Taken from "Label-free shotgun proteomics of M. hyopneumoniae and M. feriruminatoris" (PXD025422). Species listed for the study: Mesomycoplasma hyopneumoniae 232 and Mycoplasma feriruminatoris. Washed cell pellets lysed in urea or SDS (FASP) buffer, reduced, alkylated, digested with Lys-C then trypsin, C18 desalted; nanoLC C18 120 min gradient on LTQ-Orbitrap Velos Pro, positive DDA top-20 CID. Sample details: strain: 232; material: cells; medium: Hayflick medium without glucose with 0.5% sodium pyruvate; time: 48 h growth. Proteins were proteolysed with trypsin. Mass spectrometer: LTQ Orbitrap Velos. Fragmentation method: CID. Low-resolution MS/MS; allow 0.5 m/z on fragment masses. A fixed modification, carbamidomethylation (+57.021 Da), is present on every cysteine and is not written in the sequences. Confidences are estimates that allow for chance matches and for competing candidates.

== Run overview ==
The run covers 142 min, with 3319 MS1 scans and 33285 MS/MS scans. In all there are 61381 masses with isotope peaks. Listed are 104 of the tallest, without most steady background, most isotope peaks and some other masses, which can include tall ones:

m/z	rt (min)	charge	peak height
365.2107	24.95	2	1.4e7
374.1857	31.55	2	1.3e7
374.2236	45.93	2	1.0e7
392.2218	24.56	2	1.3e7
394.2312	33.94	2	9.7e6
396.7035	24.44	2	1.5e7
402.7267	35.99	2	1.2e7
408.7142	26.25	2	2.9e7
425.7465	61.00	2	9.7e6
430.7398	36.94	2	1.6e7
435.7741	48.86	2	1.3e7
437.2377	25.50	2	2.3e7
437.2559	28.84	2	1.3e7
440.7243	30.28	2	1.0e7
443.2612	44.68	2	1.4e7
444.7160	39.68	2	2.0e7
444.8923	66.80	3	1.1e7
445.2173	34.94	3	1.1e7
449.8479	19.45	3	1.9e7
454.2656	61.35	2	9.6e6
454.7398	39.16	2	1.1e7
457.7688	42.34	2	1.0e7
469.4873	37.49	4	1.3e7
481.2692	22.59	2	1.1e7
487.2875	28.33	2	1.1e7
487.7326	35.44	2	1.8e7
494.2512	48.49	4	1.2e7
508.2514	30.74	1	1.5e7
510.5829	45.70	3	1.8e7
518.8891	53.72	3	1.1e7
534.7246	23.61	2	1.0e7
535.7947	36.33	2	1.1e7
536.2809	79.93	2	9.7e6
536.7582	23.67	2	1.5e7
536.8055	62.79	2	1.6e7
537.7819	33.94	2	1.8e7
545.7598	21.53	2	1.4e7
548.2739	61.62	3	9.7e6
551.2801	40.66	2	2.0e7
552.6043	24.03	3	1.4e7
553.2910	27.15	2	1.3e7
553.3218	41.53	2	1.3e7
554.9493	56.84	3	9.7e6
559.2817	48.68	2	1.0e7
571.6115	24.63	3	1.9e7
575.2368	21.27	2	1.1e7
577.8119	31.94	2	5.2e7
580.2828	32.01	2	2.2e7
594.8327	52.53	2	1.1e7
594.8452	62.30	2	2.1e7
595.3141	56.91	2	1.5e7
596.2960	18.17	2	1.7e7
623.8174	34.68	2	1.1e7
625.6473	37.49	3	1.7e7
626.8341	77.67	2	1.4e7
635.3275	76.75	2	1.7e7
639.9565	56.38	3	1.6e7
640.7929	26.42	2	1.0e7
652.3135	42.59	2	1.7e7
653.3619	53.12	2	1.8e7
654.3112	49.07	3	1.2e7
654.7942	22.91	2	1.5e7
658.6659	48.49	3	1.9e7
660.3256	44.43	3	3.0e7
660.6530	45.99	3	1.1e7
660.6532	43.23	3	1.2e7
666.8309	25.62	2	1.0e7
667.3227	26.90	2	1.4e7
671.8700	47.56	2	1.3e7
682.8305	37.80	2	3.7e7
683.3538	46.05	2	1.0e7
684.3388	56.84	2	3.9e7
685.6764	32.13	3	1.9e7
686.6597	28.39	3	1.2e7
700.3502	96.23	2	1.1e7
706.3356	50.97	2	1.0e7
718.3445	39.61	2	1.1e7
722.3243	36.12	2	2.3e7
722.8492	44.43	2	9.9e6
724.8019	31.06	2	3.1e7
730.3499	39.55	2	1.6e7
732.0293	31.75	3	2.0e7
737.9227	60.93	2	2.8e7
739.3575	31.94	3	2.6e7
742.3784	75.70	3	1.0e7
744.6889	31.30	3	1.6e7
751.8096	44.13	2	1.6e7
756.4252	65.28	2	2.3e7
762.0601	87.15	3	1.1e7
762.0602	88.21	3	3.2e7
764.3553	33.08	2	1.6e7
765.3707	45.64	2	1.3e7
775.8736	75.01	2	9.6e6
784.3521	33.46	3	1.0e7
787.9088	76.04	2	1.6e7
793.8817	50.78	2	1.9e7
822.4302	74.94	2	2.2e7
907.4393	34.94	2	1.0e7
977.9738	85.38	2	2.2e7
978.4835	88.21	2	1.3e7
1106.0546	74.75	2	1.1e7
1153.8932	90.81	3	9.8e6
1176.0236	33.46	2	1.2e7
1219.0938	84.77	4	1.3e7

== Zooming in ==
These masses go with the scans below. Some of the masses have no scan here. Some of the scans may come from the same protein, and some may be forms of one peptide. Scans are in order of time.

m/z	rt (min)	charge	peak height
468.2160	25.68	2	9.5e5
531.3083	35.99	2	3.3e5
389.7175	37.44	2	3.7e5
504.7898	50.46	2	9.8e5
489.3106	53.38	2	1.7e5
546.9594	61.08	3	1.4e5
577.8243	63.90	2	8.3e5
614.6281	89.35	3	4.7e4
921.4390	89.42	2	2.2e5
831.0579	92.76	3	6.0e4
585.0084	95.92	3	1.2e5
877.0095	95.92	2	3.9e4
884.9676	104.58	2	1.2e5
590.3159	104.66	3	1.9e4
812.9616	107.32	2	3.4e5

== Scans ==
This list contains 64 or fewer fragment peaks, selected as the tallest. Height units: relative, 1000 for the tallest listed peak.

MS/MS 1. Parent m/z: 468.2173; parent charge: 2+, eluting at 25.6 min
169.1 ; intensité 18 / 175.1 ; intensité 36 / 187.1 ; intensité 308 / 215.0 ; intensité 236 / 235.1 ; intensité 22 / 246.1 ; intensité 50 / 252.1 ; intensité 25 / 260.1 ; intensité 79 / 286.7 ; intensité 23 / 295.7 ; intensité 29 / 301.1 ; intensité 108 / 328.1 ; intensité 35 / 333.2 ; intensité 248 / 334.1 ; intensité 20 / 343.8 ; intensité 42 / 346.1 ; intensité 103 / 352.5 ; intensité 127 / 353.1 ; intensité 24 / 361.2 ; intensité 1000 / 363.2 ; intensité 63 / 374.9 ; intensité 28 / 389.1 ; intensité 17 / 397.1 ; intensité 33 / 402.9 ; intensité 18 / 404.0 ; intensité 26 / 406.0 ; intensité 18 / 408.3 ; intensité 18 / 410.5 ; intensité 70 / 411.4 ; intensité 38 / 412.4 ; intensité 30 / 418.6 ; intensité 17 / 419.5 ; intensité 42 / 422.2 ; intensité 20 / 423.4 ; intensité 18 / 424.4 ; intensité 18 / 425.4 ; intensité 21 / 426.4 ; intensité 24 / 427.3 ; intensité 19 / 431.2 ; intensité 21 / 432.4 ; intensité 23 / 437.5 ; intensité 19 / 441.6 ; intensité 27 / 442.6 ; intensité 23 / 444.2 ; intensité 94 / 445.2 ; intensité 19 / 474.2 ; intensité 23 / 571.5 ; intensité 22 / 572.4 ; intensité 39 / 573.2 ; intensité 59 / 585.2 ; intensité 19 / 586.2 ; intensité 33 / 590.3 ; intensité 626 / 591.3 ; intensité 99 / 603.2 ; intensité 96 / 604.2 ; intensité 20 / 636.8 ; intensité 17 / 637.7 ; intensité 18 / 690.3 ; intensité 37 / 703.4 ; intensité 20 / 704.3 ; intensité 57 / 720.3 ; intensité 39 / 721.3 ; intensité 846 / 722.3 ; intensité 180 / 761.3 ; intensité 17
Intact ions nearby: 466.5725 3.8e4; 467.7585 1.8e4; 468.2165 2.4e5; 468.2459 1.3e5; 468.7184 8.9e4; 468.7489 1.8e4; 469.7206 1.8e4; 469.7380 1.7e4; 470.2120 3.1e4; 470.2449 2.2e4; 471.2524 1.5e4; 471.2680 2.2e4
Proposed peptides: {"DVMQESAR": "secure"}
Protein: Lon protease (lon, Q600B5, Mesomycoplasma hyopneumoniae)
Ion assignments:
175.1  y1
246.1  y2
333.2  y3
590.3  y5
295.7  y5++
721.3  y6
361.2  y6++
215.0  b2
346.1  b3
474.2  b4
603.2  b5
690.3  b6
444.2  y4-H2O
573.2  y5-NH3
704.3  y6-NH3
328.1  b3-H2O
586.2  b5-NH3
187.1  a2
591.3  y5 isotope
604.2  b5 isotope
722.3  y6 isotope

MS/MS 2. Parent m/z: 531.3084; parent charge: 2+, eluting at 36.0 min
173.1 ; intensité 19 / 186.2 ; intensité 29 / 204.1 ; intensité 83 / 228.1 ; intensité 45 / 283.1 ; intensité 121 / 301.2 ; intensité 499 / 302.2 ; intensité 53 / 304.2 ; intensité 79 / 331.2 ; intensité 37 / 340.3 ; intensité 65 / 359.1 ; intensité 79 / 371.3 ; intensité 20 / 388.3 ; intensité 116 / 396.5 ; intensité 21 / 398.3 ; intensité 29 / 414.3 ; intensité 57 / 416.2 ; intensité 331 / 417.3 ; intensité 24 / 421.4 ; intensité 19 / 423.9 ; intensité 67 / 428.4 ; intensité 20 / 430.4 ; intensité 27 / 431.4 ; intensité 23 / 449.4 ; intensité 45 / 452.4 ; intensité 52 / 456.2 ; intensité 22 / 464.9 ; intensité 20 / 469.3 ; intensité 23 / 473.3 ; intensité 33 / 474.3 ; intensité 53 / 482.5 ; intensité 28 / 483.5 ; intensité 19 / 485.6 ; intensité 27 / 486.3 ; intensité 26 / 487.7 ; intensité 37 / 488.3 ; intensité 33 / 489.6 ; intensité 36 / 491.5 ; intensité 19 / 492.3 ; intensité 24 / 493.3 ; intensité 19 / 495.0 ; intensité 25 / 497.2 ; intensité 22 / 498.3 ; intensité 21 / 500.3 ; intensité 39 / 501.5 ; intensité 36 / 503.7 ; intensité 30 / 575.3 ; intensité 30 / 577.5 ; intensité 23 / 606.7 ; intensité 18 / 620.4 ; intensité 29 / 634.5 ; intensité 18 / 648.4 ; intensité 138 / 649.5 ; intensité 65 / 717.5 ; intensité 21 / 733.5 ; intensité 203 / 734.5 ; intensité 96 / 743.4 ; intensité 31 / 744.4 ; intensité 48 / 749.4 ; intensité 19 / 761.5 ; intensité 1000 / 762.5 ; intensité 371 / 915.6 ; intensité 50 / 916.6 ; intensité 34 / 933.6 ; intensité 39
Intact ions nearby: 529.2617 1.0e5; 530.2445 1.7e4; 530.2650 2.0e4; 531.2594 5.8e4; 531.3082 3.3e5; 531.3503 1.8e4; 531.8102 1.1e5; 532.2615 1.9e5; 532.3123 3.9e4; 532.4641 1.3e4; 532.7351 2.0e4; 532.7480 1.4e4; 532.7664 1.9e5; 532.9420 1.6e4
Proposed peptides: {"RTYVGALPGK": "probable"}
Protein: Lon protease (lon, Q600B5, Mesomycoplasma hyopneumoniae)
Ion assignments:
204.1  y2
301.2  y3
414.3  y4
577.5  b5
648.4  b6
761.5  b7
915.6  b9
186.2  y2-H2O
283.1  y3-H2O
743.4  b7-H2O
744.4  b7-NH3
492.3  a4
620.4  a6
733.5  a7
649.5  b6 isotope
762.5  b7 isotope
916.6  b9 isotope

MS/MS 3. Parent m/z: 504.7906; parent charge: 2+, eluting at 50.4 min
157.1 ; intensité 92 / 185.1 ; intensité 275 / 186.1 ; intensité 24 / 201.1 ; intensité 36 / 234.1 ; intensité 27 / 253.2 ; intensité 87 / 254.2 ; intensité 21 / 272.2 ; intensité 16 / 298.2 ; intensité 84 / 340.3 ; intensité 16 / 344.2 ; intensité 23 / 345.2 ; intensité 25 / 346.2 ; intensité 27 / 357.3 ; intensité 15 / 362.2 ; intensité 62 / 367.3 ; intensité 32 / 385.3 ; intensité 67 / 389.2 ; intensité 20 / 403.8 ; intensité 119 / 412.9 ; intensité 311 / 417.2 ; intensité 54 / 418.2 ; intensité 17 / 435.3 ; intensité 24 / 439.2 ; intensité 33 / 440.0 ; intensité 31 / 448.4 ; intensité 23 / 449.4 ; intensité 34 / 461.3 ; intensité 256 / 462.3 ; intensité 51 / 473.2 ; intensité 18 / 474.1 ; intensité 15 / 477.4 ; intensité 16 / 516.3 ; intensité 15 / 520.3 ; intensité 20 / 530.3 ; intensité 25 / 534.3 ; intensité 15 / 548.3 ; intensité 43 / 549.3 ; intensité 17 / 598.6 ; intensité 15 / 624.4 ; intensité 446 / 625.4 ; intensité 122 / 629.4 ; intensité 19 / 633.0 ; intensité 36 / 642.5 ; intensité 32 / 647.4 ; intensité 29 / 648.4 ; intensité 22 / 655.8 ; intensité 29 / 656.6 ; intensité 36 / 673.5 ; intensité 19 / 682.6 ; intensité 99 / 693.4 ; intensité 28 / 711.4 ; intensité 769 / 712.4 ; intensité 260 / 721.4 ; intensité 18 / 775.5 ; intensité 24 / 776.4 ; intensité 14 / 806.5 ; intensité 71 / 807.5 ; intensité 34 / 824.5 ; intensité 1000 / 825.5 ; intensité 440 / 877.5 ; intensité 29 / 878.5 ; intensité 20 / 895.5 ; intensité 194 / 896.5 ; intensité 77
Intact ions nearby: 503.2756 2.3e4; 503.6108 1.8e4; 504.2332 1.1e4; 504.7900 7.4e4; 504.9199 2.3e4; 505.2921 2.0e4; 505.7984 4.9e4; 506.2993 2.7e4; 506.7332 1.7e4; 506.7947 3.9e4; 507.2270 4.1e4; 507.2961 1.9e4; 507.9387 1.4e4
Proposed peptides: {"IALSYVQSK": "secure"}
Protein: Lon protease (lon, Q600B5, Mesomycoplasma hyopneumoniae)
Ion assignments:
234.1  y2
362.2  y3
461.3  y4
624.4  y5
711.4  y6
824.5  y7
412.9  y7++
895.5  y8
448.4  y8++
185.1  b2
298.2  b3
385.3  b4
548.3  b5
647.4  b6
775.5  b7
344.2  y3-H2O
345.2  y3-NH3
693.4  y6-H2O
806.5  y7-H2O
403.8  y7-H2O++
877.5  y8-H2O
367.3  b4-H2O
530.3  b5-H2O
629.4  b6-H2O
157.1  a2
462.3  y4 isotope
549.3  b5 isotope
625.4  y5 isotope
712.4  y6 isotope
776.4  b7 isotope
825.5  y7 isotope
896.5  y8 isotope

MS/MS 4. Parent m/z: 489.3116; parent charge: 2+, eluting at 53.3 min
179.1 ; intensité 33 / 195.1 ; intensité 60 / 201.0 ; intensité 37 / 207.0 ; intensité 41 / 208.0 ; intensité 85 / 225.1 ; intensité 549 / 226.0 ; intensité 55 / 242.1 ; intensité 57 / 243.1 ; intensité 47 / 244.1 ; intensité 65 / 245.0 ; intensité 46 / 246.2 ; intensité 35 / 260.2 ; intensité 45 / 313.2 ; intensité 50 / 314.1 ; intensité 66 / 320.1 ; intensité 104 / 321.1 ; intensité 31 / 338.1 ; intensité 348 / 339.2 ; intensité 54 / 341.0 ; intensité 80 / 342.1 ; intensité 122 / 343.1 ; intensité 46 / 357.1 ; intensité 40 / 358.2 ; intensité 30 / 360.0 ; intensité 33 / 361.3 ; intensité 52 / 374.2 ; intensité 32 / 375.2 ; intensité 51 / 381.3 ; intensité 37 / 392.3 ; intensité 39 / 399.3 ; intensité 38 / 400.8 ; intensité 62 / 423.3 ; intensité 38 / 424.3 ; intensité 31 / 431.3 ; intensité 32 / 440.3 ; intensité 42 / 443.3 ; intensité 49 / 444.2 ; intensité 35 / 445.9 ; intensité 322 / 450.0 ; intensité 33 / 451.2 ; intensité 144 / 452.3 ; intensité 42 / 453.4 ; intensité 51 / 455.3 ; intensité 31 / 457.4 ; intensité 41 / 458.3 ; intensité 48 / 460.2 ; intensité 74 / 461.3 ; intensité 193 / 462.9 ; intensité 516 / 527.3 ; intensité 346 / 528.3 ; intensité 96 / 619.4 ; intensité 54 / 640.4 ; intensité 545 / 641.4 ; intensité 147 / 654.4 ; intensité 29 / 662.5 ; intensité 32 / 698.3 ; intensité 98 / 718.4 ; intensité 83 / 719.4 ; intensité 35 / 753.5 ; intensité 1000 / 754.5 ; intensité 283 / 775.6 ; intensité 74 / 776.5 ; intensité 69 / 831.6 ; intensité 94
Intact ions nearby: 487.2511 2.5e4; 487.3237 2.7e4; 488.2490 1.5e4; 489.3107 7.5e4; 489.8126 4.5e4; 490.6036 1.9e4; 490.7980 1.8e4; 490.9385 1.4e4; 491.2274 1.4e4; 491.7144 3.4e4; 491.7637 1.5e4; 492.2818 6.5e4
Proposed peptides: {"SHLIPAVLK": "secure"}
Protein: Lon protease (lon, Q600B5, Mesomycoplasma hyopneumoniae)
Ion assignments:
260.2  y2
527.3  y5
640.4  y6
753.5  y7
445.9  y8++
225.1  b2
338.1  b3
451.2  b4
619.4  b6
718.4  b7
831.6  b8
342.1  y3-NH3
207.0  b2-H2O
320.1  b3-H2O
423.3  a4
452.3  b4 isotope
528.3  y5 isotope
641.4  y6 isotope
719.4  b7 isotope
754.5  y7 isotope

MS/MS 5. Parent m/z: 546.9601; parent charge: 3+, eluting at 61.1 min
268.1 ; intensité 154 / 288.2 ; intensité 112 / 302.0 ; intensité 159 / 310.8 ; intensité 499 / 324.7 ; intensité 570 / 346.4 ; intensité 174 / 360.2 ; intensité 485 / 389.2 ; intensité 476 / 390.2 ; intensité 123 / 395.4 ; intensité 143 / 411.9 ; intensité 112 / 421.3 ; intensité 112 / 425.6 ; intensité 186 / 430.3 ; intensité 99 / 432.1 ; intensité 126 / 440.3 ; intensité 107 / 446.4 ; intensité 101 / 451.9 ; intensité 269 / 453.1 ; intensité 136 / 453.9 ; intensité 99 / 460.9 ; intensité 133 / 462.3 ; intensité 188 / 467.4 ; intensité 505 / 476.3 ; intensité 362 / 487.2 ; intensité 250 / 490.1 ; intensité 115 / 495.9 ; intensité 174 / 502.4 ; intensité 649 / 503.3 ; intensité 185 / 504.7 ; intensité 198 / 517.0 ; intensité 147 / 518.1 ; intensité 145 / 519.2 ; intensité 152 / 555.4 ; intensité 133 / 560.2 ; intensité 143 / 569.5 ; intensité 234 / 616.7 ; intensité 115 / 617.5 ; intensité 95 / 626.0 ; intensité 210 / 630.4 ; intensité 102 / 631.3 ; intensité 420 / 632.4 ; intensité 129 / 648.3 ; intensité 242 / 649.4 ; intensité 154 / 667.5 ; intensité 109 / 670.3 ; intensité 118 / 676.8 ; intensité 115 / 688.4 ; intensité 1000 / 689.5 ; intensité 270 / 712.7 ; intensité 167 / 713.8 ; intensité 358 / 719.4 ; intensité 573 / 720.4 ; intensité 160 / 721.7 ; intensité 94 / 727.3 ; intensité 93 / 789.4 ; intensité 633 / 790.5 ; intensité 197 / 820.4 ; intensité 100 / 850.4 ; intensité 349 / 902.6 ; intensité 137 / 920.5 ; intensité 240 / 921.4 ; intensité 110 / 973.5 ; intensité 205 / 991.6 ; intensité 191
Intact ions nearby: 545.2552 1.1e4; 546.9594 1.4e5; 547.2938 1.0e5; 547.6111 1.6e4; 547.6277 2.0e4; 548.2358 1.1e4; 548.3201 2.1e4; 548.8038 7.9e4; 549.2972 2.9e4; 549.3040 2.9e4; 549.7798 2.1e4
Proposed peptides: {"PVSHNIAMTGEITLR": "secure"}
Protein: Lon protease (lon, Q600B5, Mesomycoplasma hyopneumoniae)
Ion assignments:
288.2  y2
389.2  y3
502.4  y4
631.3  y5
688.4  y6
789.4  y7
395.4  y7++
920.5  y8
460.9  y8++
991.6  y9
421.3  b4
268.1  b5++
648.3  b6
324.7  b6++
719.4  b7
360.2  b7++
850.4  b8
476.3  b9++
504.7  b10++
569.5  b11++
626.0  b12++
676.8  b13++
467.4  b9-H2O++
667.5  b13-H2O++
390.2  y3 isotope
503.3  y4 isotope
632.4  y5 isotope
689.5  y6 isotope
720.4  b7 isotope
790.5  y7 isotope
921.4  y8 isotope

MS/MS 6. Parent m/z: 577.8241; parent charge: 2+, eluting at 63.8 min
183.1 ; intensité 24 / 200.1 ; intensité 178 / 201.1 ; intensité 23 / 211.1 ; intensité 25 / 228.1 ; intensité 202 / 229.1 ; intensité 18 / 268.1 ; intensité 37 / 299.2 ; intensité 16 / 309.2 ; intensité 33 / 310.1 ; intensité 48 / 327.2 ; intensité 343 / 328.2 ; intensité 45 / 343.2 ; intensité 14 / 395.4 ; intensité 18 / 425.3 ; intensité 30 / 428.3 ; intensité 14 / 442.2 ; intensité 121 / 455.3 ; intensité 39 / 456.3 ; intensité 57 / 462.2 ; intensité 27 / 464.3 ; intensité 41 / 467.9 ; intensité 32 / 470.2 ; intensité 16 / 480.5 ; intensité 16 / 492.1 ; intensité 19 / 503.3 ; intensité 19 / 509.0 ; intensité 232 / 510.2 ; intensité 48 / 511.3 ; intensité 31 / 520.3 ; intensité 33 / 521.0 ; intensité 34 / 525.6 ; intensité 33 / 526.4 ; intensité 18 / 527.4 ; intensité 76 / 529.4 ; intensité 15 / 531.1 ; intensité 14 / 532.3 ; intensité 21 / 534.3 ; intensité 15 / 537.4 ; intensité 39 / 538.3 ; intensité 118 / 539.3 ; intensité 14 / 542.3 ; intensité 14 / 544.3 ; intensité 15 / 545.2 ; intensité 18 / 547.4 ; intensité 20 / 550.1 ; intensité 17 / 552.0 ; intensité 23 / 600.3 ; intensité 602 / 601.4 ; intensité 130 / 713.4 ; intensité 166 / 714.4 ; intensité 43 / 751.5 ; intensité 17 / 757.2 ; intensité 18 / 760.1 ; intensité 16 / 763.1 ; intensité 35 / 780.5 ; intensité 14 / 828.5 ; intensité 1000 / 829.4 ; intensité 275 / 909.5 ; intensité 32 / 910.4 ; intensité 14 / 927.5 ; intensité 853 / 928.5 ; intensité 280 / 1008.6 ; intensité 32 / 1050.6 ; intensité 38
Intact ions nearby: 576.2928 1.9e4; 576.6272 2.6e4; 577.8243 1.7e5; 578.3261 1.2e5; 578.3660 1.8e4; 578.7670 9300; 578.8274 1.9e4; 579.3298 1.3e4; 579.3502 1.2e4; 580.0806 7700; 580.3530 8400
Proposed peptides: {"NLVDIPQEVK": "secure"}
Protein: Lon protease (lon, Q600B5, Mesomycoplasma hyopneumoniae)
Ion assignments:
503.3  y4
600.3  y5
713.4  y6
828.5  y7
927.5  y8
464.3  y8++
521.0  y9++
228.1  b2
327.2  b3
442.2  b4
1008.6  b9
211.1  b2-NH3
309.2  b3-H2O
310.1  b3-NH3
425.3  b4-NH3
537.4  b5-H2O
538.3  b5-NH3
200.1  a2
527.4  a5
539.3  b5-NH3 isotope
601.4  y5 isotope
714.4  y6 isotope
829.4  y7 isotope
928.5  y8 isotope

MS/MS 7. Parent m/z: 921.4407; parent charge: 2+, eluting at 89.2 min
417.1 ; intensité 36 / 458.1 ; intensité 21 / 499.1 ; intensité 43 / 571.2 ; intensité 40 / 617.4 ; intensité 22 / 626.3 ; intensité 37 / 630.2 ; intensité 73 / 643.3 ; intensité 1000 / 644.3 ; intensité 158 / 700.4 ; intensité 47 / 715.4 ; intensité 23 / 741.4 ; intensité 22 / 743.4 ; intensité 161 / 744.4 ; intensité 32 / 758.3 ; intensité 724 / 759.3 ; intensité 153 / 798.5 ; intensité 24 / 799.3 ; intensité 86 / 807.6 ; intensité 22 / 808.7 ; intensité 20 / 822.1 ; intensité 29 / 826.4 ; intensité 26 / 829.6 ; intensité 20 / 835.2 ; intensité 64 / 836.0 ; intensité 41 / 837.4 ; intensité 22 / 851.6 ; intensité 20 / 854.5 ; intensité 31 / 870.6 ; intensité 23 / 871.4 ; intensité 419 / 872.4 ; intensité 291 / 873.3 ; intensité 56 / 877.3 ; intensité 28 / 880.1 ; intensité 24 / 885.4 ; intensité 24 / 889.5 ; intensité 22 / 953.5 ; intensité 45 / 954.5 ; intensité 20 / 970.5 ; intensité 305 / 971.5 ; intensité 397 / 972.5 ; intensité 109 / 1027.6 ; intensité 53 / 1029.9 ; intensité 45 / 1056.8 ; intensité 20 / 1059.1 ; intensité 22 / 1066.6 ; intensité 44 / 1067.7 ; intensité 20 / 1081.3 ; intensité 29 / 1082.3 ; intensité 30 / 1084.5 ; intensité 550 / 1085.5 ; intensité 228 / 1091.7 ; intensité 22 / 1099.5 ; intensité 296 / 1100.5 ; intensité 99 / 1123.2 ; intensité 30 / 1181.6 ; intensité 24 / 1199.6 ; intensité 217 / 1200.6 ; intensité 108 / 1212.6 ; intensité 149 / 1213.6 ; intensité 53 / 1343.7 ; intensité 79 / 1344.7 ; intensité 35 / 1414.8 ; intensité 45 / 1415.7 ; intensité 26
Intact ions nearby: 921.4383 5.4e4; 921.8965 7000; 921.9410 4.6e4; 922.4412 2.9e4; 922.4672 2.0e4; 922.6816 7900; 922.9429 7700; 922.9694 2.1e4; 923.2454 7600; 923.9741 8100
Proposed peptides: {"GDPSAAMLEVLDPEQNR": "secure"}
Protein: Lon protease (lon, Q600B5, Mesomycoplasma hyopneumoniae)
Ion assignments:
417.1  y3
643.3  y5
758.3  y6
871.4  y7
970.5  y8
1099.5  y9
1212.6  y10
1343.7  y11
1414.8  y12
499.1  b6
630.2  b7
743.4  b8
971.5  b10
1084.5  b11
1199.6  b12
626.3  y5-NH3
741.4  y6-NH3
1066.6  b11-H2O
1181.6  b12-H2O
644.3  y5 isotope
744.4  b8 isotope
759.3  y6 isotope
972.5  b10 isotope
1067.7  b11-H2O isotope
1085.5  b11 isotope
1100.5  y9 isotope
1200.6  b12 isotope
1213.6  y10 isotope
1344.7  y11 isotope
1415.7  y12 isotope

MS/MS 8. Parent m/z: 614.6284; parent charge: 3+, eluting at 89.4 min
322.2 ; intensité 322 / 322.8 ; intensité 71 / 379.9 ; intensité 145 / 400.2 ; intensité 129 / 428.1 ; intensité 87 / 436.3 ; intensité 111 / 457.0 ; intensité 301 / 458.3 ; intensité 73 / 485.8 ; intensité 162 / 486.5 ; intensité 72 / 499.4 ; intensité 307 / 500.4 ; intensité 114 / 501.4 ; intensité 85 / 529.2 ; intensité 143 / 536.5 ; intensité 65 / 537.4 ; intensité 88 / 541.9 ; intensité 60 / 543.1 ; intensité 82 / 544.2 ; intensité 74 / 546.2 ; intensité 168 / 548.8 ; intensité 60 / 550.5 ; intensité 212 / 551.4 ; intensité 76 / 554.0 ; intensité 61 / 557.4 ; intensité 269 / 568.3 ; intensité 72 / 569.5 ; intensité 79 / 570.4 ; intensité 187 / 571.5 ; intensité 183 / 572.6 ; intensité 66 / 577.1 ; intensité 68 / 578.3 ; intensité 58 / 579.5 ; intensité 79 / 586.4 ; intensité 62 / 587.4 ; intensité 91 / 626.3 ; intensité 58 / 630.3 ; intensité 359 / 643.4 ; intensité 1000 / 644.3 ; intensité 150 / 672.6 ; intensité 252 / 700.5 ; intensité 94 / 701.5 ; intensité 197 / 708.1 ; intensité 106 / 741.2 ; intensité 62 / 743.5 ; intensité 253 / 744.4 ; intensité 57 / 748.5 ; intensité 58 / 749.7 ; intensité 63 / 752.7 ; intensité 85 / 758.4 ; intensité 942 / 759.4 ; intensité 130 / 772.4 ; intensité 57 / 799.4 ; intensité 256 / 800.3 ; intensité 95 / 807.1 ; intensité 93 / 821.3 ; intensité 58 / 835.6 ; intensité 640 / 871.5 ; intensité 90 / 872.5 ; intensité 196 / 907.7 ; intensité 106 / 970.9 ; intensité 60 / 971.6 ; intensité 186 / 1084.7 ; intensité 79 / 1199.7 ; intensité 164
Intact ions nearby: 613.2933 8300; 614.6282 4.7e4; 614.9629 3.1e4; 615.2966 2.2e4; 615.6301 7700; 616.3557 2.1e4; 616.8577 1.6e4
Same neutral mass as scan 7, at another charge and at about the same time. The peaks in common include scan 7's b6, b7, b10, b11, b12, y5, y6 and y7.
Proposed peptides: {"GDPSAAMLEVLDPEQNR": "secure"}
Protein: Lon protease (lon, Q600B5, Mesomycoplasma hyopneumoniae)
Ion assignments:
643.4  y5
322.2  y5++
758.4  y6
379.9  y6++
871.5  y7
436.3  y7++
485.8  y8++
550.5  y9++
672.6  y11++
708.1  y12++
835.6  y15++
499.4  b6
630.3  b7
872.5  b9
971.6  b10
1084.7  b11
543.1  b11++
1199.7  b12
743.5  b8 or y13++
500.4  b6 isotope
644.3  y5 isotope
759.4  y6 isotope

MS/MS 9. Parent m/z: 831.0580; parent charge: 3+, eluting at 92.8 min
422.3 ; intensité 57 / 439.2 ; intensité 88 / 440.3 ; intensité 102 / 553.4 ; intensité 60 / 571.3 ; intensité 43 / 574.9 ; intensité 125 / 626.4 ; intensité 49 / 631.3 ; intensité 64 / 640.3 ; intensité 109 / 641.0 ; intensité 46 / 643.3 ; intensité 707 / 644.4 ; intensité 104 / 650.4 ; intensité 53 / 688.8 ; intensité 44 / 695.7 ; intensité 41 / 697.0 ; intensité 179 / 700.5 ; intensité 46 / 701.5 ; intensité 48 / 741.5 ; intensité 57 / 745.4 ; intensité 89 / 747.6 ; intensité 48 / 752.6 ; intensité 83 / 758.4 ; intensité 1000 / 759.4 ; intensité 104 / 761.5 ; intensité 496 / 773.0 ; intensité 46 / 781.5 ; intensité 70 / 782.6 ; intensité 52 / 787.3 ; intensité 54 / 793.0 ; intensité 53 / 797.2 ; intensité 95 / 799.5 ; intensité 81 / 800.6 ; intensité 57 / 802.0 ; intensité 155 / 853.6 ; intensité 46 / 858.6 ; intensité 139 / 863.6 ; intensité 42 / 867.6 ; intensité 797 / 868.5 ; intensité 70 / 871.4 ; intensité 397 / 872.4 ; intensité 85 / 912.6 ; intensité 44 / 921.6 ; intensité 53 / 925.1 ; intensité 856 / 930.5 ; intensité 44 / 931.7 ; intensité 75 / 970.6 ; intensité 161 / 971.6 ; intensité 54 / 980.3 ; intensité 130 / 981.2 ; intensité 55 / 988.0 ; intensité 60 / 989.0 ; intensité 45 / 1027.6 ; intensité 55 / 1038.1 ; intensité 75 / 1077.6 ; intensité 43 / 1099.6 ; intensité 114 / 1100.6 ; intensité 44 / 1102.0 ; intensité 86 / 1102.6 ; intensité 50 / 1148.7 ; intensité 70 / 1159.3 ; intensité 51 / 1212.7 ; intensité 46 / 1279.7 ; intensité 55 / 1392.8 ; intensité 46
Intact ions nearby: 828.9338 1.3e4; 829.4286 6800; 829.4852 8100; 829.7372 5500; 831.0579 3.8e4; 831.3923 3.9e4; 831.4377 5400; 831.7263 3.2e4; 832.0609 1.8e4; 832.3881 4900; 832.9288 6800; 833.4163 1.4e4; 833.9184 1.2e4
Compared with scan 7, the neutral mass is about 649.29 Da heavier. The peaks in common include scan 7's y5, y6, y7, y8, y9 and y10. Shifted by that mass: that scan's b6 to 1148.7 (b12 here), b7 to 1279.7 (b13 here).
Proposed peptides: {"MGADFKGDPSAAMLEVLDPEQNR": "secure"}
Protein: Lon protease (lon, Q600B5, Mesomycoplasma hyopneumoniae)
Ion assignments:
643.3  y5
758.4  y6
871.4  y7
970.6  y8
1099.6  y9
1212.7  y10
921.6  y17++
650.4  b6
1077.6  b11
1148.7  b12
574.9  b12++
1279.7  b13
640.3  b13++
697.0  b14++
761.5  b15++
867.6  b17++
925.1  b18++
1038.1  b20++
1102.0  b21++
626.4  y5-NH3
631.3  b13-H2O++
752.6  b15-H2O++
802.0  b16-H2O++
858.6  b17-H2O++
644.4  y5 isotope
759.4  y6 isotope
872.4  y7 isotope
971.6  y8 isotope
1100.6  y9 isotope

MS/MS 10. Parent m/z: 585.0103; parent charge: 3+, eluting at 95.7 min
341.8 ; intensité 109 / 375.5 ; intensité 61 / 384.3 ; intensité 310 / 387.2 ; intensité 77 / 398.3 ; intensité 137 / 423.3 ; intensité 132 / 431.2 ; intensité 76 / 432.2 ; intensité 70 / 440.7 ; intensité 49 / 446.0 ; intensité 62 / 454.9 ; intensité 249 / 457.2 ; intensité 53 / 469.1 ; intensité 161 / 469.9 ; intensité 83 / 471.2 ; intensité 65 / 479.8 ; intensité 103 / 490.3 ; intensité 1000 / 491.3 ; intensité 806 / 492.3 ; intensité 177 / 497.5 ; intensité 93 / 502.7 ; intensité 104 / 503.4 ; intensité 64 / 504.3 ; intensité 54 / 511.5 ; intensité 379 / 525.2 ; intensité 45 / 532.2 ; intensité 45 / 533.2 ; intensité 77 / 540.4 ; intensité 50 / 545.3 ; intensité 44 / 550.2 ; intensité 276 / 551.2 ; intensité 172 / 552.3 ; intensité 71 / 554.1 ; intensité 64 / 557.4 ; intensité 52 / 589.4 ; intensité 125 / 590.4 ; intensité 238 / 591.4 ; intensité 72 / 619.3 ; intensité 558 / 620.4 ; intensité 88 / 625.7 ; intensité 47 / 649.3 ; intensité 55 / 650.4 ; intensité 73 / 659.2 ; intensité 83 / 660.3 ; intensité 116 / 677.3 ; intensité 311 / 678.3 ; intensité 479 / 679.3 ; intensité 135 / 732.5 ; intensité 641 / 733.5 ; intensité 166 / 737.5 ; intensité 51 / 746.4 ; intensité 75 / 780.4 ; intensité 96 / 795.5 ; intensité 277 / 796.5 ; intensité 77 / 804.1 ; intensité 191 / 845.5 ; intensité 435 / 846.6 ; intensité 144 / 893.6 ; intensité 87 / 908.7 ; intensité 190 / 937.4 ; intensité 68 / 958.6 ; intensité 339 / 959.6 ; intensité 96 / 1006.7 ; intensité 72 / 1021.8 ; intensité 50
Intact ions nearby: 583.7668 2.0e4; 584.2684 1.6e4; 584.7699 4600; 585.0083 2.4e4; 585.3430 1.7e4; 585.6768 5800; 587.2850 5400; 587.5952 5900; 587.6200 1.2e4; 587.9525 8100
Proposed peptides: {"KVGVSNPLILLDEIDK": "secure"}
Protein: Lon protease (lon, Q600B5, Mesomycoplasma hyopneumoniae)
Ion assignments:
619.3  y5
732.5  y6
845.5  y7
423.3  y7++
958.6  y8
479.8  y8++
384.3  b4
471.2  b5
341.8  b7++
795.5  b8
398.3  b8++
908.7  b9
454.9  b9++
1021.8  b10
511.5  b10++
746.4  b14++
557.4  a6
804.1  b15++ or y15-H2O++
620.4  y5 isotope
733.5  y6 isotope
796.5  b8 isotope
846.6  y7 isotope
959.6  y8 isotope

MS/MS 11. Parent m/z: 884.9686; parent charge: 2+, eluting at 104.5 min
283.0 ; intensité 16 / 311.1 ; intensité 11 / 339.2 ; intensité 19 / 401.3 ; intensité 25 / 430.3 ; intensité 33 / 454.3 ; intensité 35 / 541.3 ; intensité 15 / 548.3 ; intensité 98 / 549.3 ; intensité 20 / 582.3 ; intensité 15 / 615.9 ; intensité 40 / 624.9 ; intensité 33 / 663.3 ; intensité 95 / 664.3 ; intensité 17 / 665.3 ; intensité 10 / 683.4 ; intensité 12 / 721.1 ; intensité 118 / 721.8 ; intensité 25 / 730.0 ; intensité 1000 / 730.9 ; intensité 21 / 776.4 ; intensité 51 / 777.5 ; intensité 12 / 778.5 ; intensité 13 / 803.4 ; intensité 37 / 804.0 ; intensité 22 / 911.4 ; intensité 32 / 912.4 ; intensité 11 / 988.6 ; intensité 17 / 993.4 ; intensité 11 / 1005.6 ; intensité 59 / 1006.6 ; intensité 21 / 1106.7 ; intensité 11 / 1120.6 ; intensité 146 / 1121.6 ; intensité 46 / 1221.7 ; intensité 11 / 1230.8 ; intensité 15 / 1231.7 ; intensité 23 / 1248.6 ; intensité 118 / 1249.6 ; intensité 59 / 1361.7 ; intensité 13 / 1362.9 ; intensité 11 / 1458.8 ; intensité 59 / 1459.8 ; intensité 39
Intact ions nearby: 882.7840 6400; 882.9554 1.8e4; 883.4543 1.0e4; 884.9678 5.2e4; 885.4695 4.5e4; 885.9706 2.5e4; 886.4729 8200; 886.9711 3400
Proposed peptides: {"YFPIQDQTIDFLIR": "secure"}
Protein: Lon protease (lon, Q600B5, Mesomycoplasma hyopneumoniae)
Ion assignments:
401.3  y3
548.3  y4
663.3  y5
776.4  y6
1005.6  y8
1120.6  y9
1248.6  y10
624.9  y10++
1458.8  y12
730.0  y12++
803.4  y13++
311.1  b2
430.3  y7-H2O++
1231.7  y10-NH3
615.9  y10-H2O++
721.1  y12-H2O++
549.3  y4 isotope
664.3  y5 isotope
777.5  y6 isotope
1006.6  y8 isotope
1121.6  y9 isotope
1249.6  y10 isotope
1459.8  y12 isotope

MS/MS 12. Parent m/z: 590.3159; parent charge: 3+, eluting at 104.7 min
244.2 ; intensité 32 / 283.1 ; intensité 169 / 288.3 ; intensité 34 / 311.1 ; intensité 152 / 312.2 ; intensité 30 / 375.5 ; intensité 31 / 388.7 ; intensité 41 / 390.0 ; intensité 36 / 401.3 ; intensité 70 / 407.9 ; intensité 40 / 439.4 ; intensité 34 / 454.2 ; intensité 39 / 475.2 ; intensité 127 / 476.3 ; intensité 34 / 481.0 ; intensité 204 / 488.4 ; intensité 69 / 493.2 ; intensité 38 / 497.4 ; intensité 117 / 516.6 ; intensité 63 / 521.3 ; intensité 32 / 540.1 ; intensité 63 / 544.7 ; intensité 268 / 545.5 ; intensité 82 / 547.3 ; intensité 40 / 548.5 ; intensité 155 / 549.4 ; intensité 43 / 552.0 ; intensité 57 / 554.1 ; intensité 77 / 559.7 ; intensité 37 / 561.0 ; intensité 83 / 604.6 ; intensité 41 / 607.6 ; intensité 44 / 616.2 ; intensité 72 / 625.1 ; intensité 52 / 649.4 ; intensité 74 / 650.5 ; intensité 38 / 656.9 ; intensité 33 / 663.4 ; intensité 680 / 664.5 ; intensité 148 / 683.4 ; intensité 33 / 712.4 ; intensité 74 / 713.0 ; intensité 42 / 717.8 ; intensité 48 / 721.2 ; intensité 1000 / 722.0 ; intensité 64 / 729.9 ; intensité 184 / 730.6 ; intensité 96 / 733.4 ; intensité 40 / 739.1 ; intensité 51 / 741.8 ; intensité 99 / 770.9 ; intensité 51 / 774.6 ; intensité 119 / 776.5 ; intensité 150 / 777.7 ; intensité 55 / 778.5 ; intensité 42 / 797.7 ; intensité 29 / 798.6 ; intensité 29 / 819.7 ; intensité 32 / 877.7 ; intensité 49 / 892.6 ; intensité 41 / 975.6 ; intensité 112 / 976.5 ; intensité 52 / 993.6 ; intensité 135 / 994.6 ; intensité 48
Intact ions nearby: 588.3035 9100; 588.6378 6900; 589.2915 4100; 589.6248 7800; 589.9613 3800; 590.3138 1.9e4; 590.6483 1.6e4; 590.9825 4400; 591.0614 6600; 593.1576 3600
The same neutral mass as scan 11, at another charge and at about the same time. The peaks in common include that scan's b2, y3, y4, y5, y6 and y12++.
Proposed peptides: {"YFPIQDQTIDFLIR": "secure"}
Protein: Lon protease (lon, Q600B5, Mesomycoplasma hyopneumoniae)
Ion assignments:
288.3  y2
401.3  y3
548.5  y4
663.4  y5
776.5  y6
877.7  y7
439.4  y7++
561.0  y9++
729.9  y12++
311.1  b2
521.3  b4
649.4  b5
993.6  b8
497.4  b8++
741.8  b12++
721.2  y12-H2O++
544.7  b9-H2O++
283.1  a2
549.4  y4 isotope
650.5  b5 isotope
664.5  y5 isotope
777.7  y6 isotope
994.6  b8 isotope

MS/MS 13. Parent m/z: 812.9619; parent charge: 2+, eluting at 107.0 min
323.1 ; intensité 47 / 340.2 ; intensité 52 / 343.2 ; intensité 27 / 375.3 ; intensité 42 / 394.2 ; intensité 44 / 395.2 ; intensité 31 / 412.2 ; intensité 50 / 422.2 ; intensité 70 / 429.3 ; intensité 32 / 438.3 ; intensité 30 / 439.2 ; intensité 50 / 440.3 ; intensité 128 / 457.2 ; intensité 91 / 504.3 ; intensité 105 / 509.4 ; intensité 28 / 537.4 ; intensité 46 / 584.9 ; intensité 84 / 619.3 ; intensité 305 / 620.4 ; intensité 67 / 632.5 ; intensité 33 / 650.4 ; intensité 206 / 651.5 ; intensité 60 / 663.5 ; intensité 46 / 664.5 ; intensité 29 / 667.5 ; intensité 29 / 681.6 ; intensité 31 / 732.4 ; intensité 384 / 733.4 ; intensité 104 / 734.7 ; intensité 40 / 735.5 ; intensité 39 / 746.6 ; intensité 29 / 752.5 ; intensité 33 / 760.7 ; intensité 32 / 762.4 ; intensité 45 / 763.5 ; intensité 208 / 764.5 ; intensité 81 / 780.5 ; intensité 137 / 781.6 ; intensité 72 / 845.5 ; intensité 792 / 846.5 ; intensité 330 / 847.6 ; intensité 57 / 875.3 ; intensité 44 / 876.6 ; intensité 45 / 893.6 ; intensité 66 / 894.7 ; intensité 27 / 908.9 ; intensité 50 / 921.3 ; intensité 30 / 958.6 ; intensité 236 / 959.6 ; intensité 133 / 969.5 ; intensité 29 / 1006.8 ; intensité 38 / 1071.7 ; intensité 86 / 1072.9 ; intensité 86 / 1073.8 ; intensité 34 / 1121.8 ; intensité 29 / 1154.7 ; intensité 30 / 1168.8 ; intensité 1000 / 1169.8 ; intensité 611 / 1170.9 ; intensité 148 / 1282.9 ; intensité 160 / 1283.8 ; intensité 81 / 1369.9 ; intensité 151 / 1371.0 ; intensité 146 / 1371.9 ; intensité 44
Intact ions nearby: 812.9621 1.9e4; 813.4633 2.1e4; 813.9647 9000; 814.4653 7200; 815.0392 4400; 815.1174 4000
Relative to scan 10, this peptide measures about 128.10 Da lighter. Shared peaks include that scan's y5, y6, y7 and y8. Shifted by that mass: scan 10's b5 to 343.2 (b4 here), b8 to 667.5 (b7 here), b9 to 780.5 (b8 here), b10 to 893.6 (b9 here).
Proposed peptides: {"VGVSNPLILLDEIDK": "secure"}
Protein: Lon protease (lon, Q600B5, Mesomycoplasma hyopneumoniae)
Ion assignments:
375.3  y3
504.3  y4
619.3  y5
732.4  y6
845.5  y7
958.6  y8
1071.7  y9
1168.8  y10
584.9  y10++
1282.9  y11
1369.9  y12
343.2  b4
457.2  b5
667.5  b7
780.5  b8
893.6  b9
1006.8  b10
1121.8  b11
439.2  b5-H2O
440.3  b5-NH3
537.4  b6-NH3
650.4  b7-NH3
762.4  b8-H2O
876.6  b9-NH3
429.3  a5
752.5  a8
763.5  b8-NH3 or y14++
620.4  y5 isotope
651.5  b7-NH3 isotope
733.4  y6 isotope
781.6  b8 isotope
846.5  y7 isotope
894.7  b9 isotope
959.6  y8 isotope
1169.8  y10 isotope
1283.8  y11 isotope
1371.0  y12 isotope

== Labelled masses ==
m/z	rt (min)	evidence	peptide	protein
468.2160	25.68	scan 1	DVMQESAR	lon
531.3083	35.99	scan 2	RTYVGALPGK	lon
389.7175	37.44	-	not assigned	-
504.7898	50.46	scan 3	IALSYVQSK	lon
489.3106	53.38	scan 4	SHLIPAVLK	lon
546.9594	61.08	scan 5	PVSHNIAMTGEITLR	lon
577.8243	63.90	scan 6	NLVDIPQEVK	lon
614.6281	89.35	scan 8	GDPSAAMLEVLDPEQNR	lon
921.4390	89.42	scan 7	GDPSAAMLEVLDPEQNR	lon
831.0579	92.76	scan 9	MGADFKGDPSAAMLEVLDPEQNR	lon
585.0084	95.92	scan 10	KVGVSNPLILLDEIDK	lon
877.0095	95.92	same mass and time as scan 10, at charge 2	KVGVSNPLILLDEIDK	lon
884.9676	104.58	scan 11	YFPIQDQTIDFLIR	lon
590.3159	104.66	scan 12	YFPIQDQTIDFLIR	lon
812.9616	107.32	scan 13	VGVSNPLILLDEIDK	lon

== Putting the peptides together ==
- Scans 1, 2, 3, 4, 5, 6, 7, 8, 9, 10, 11, 12 and 13: 11 peptides of Lon protease (lon, Q600B5, Mesomycoplasma hyopneumoniae). These scans cover residues 494-503, 510-548, 603-611, 619-632, 731-747, 794-808 and 841-850 of its 870 residues.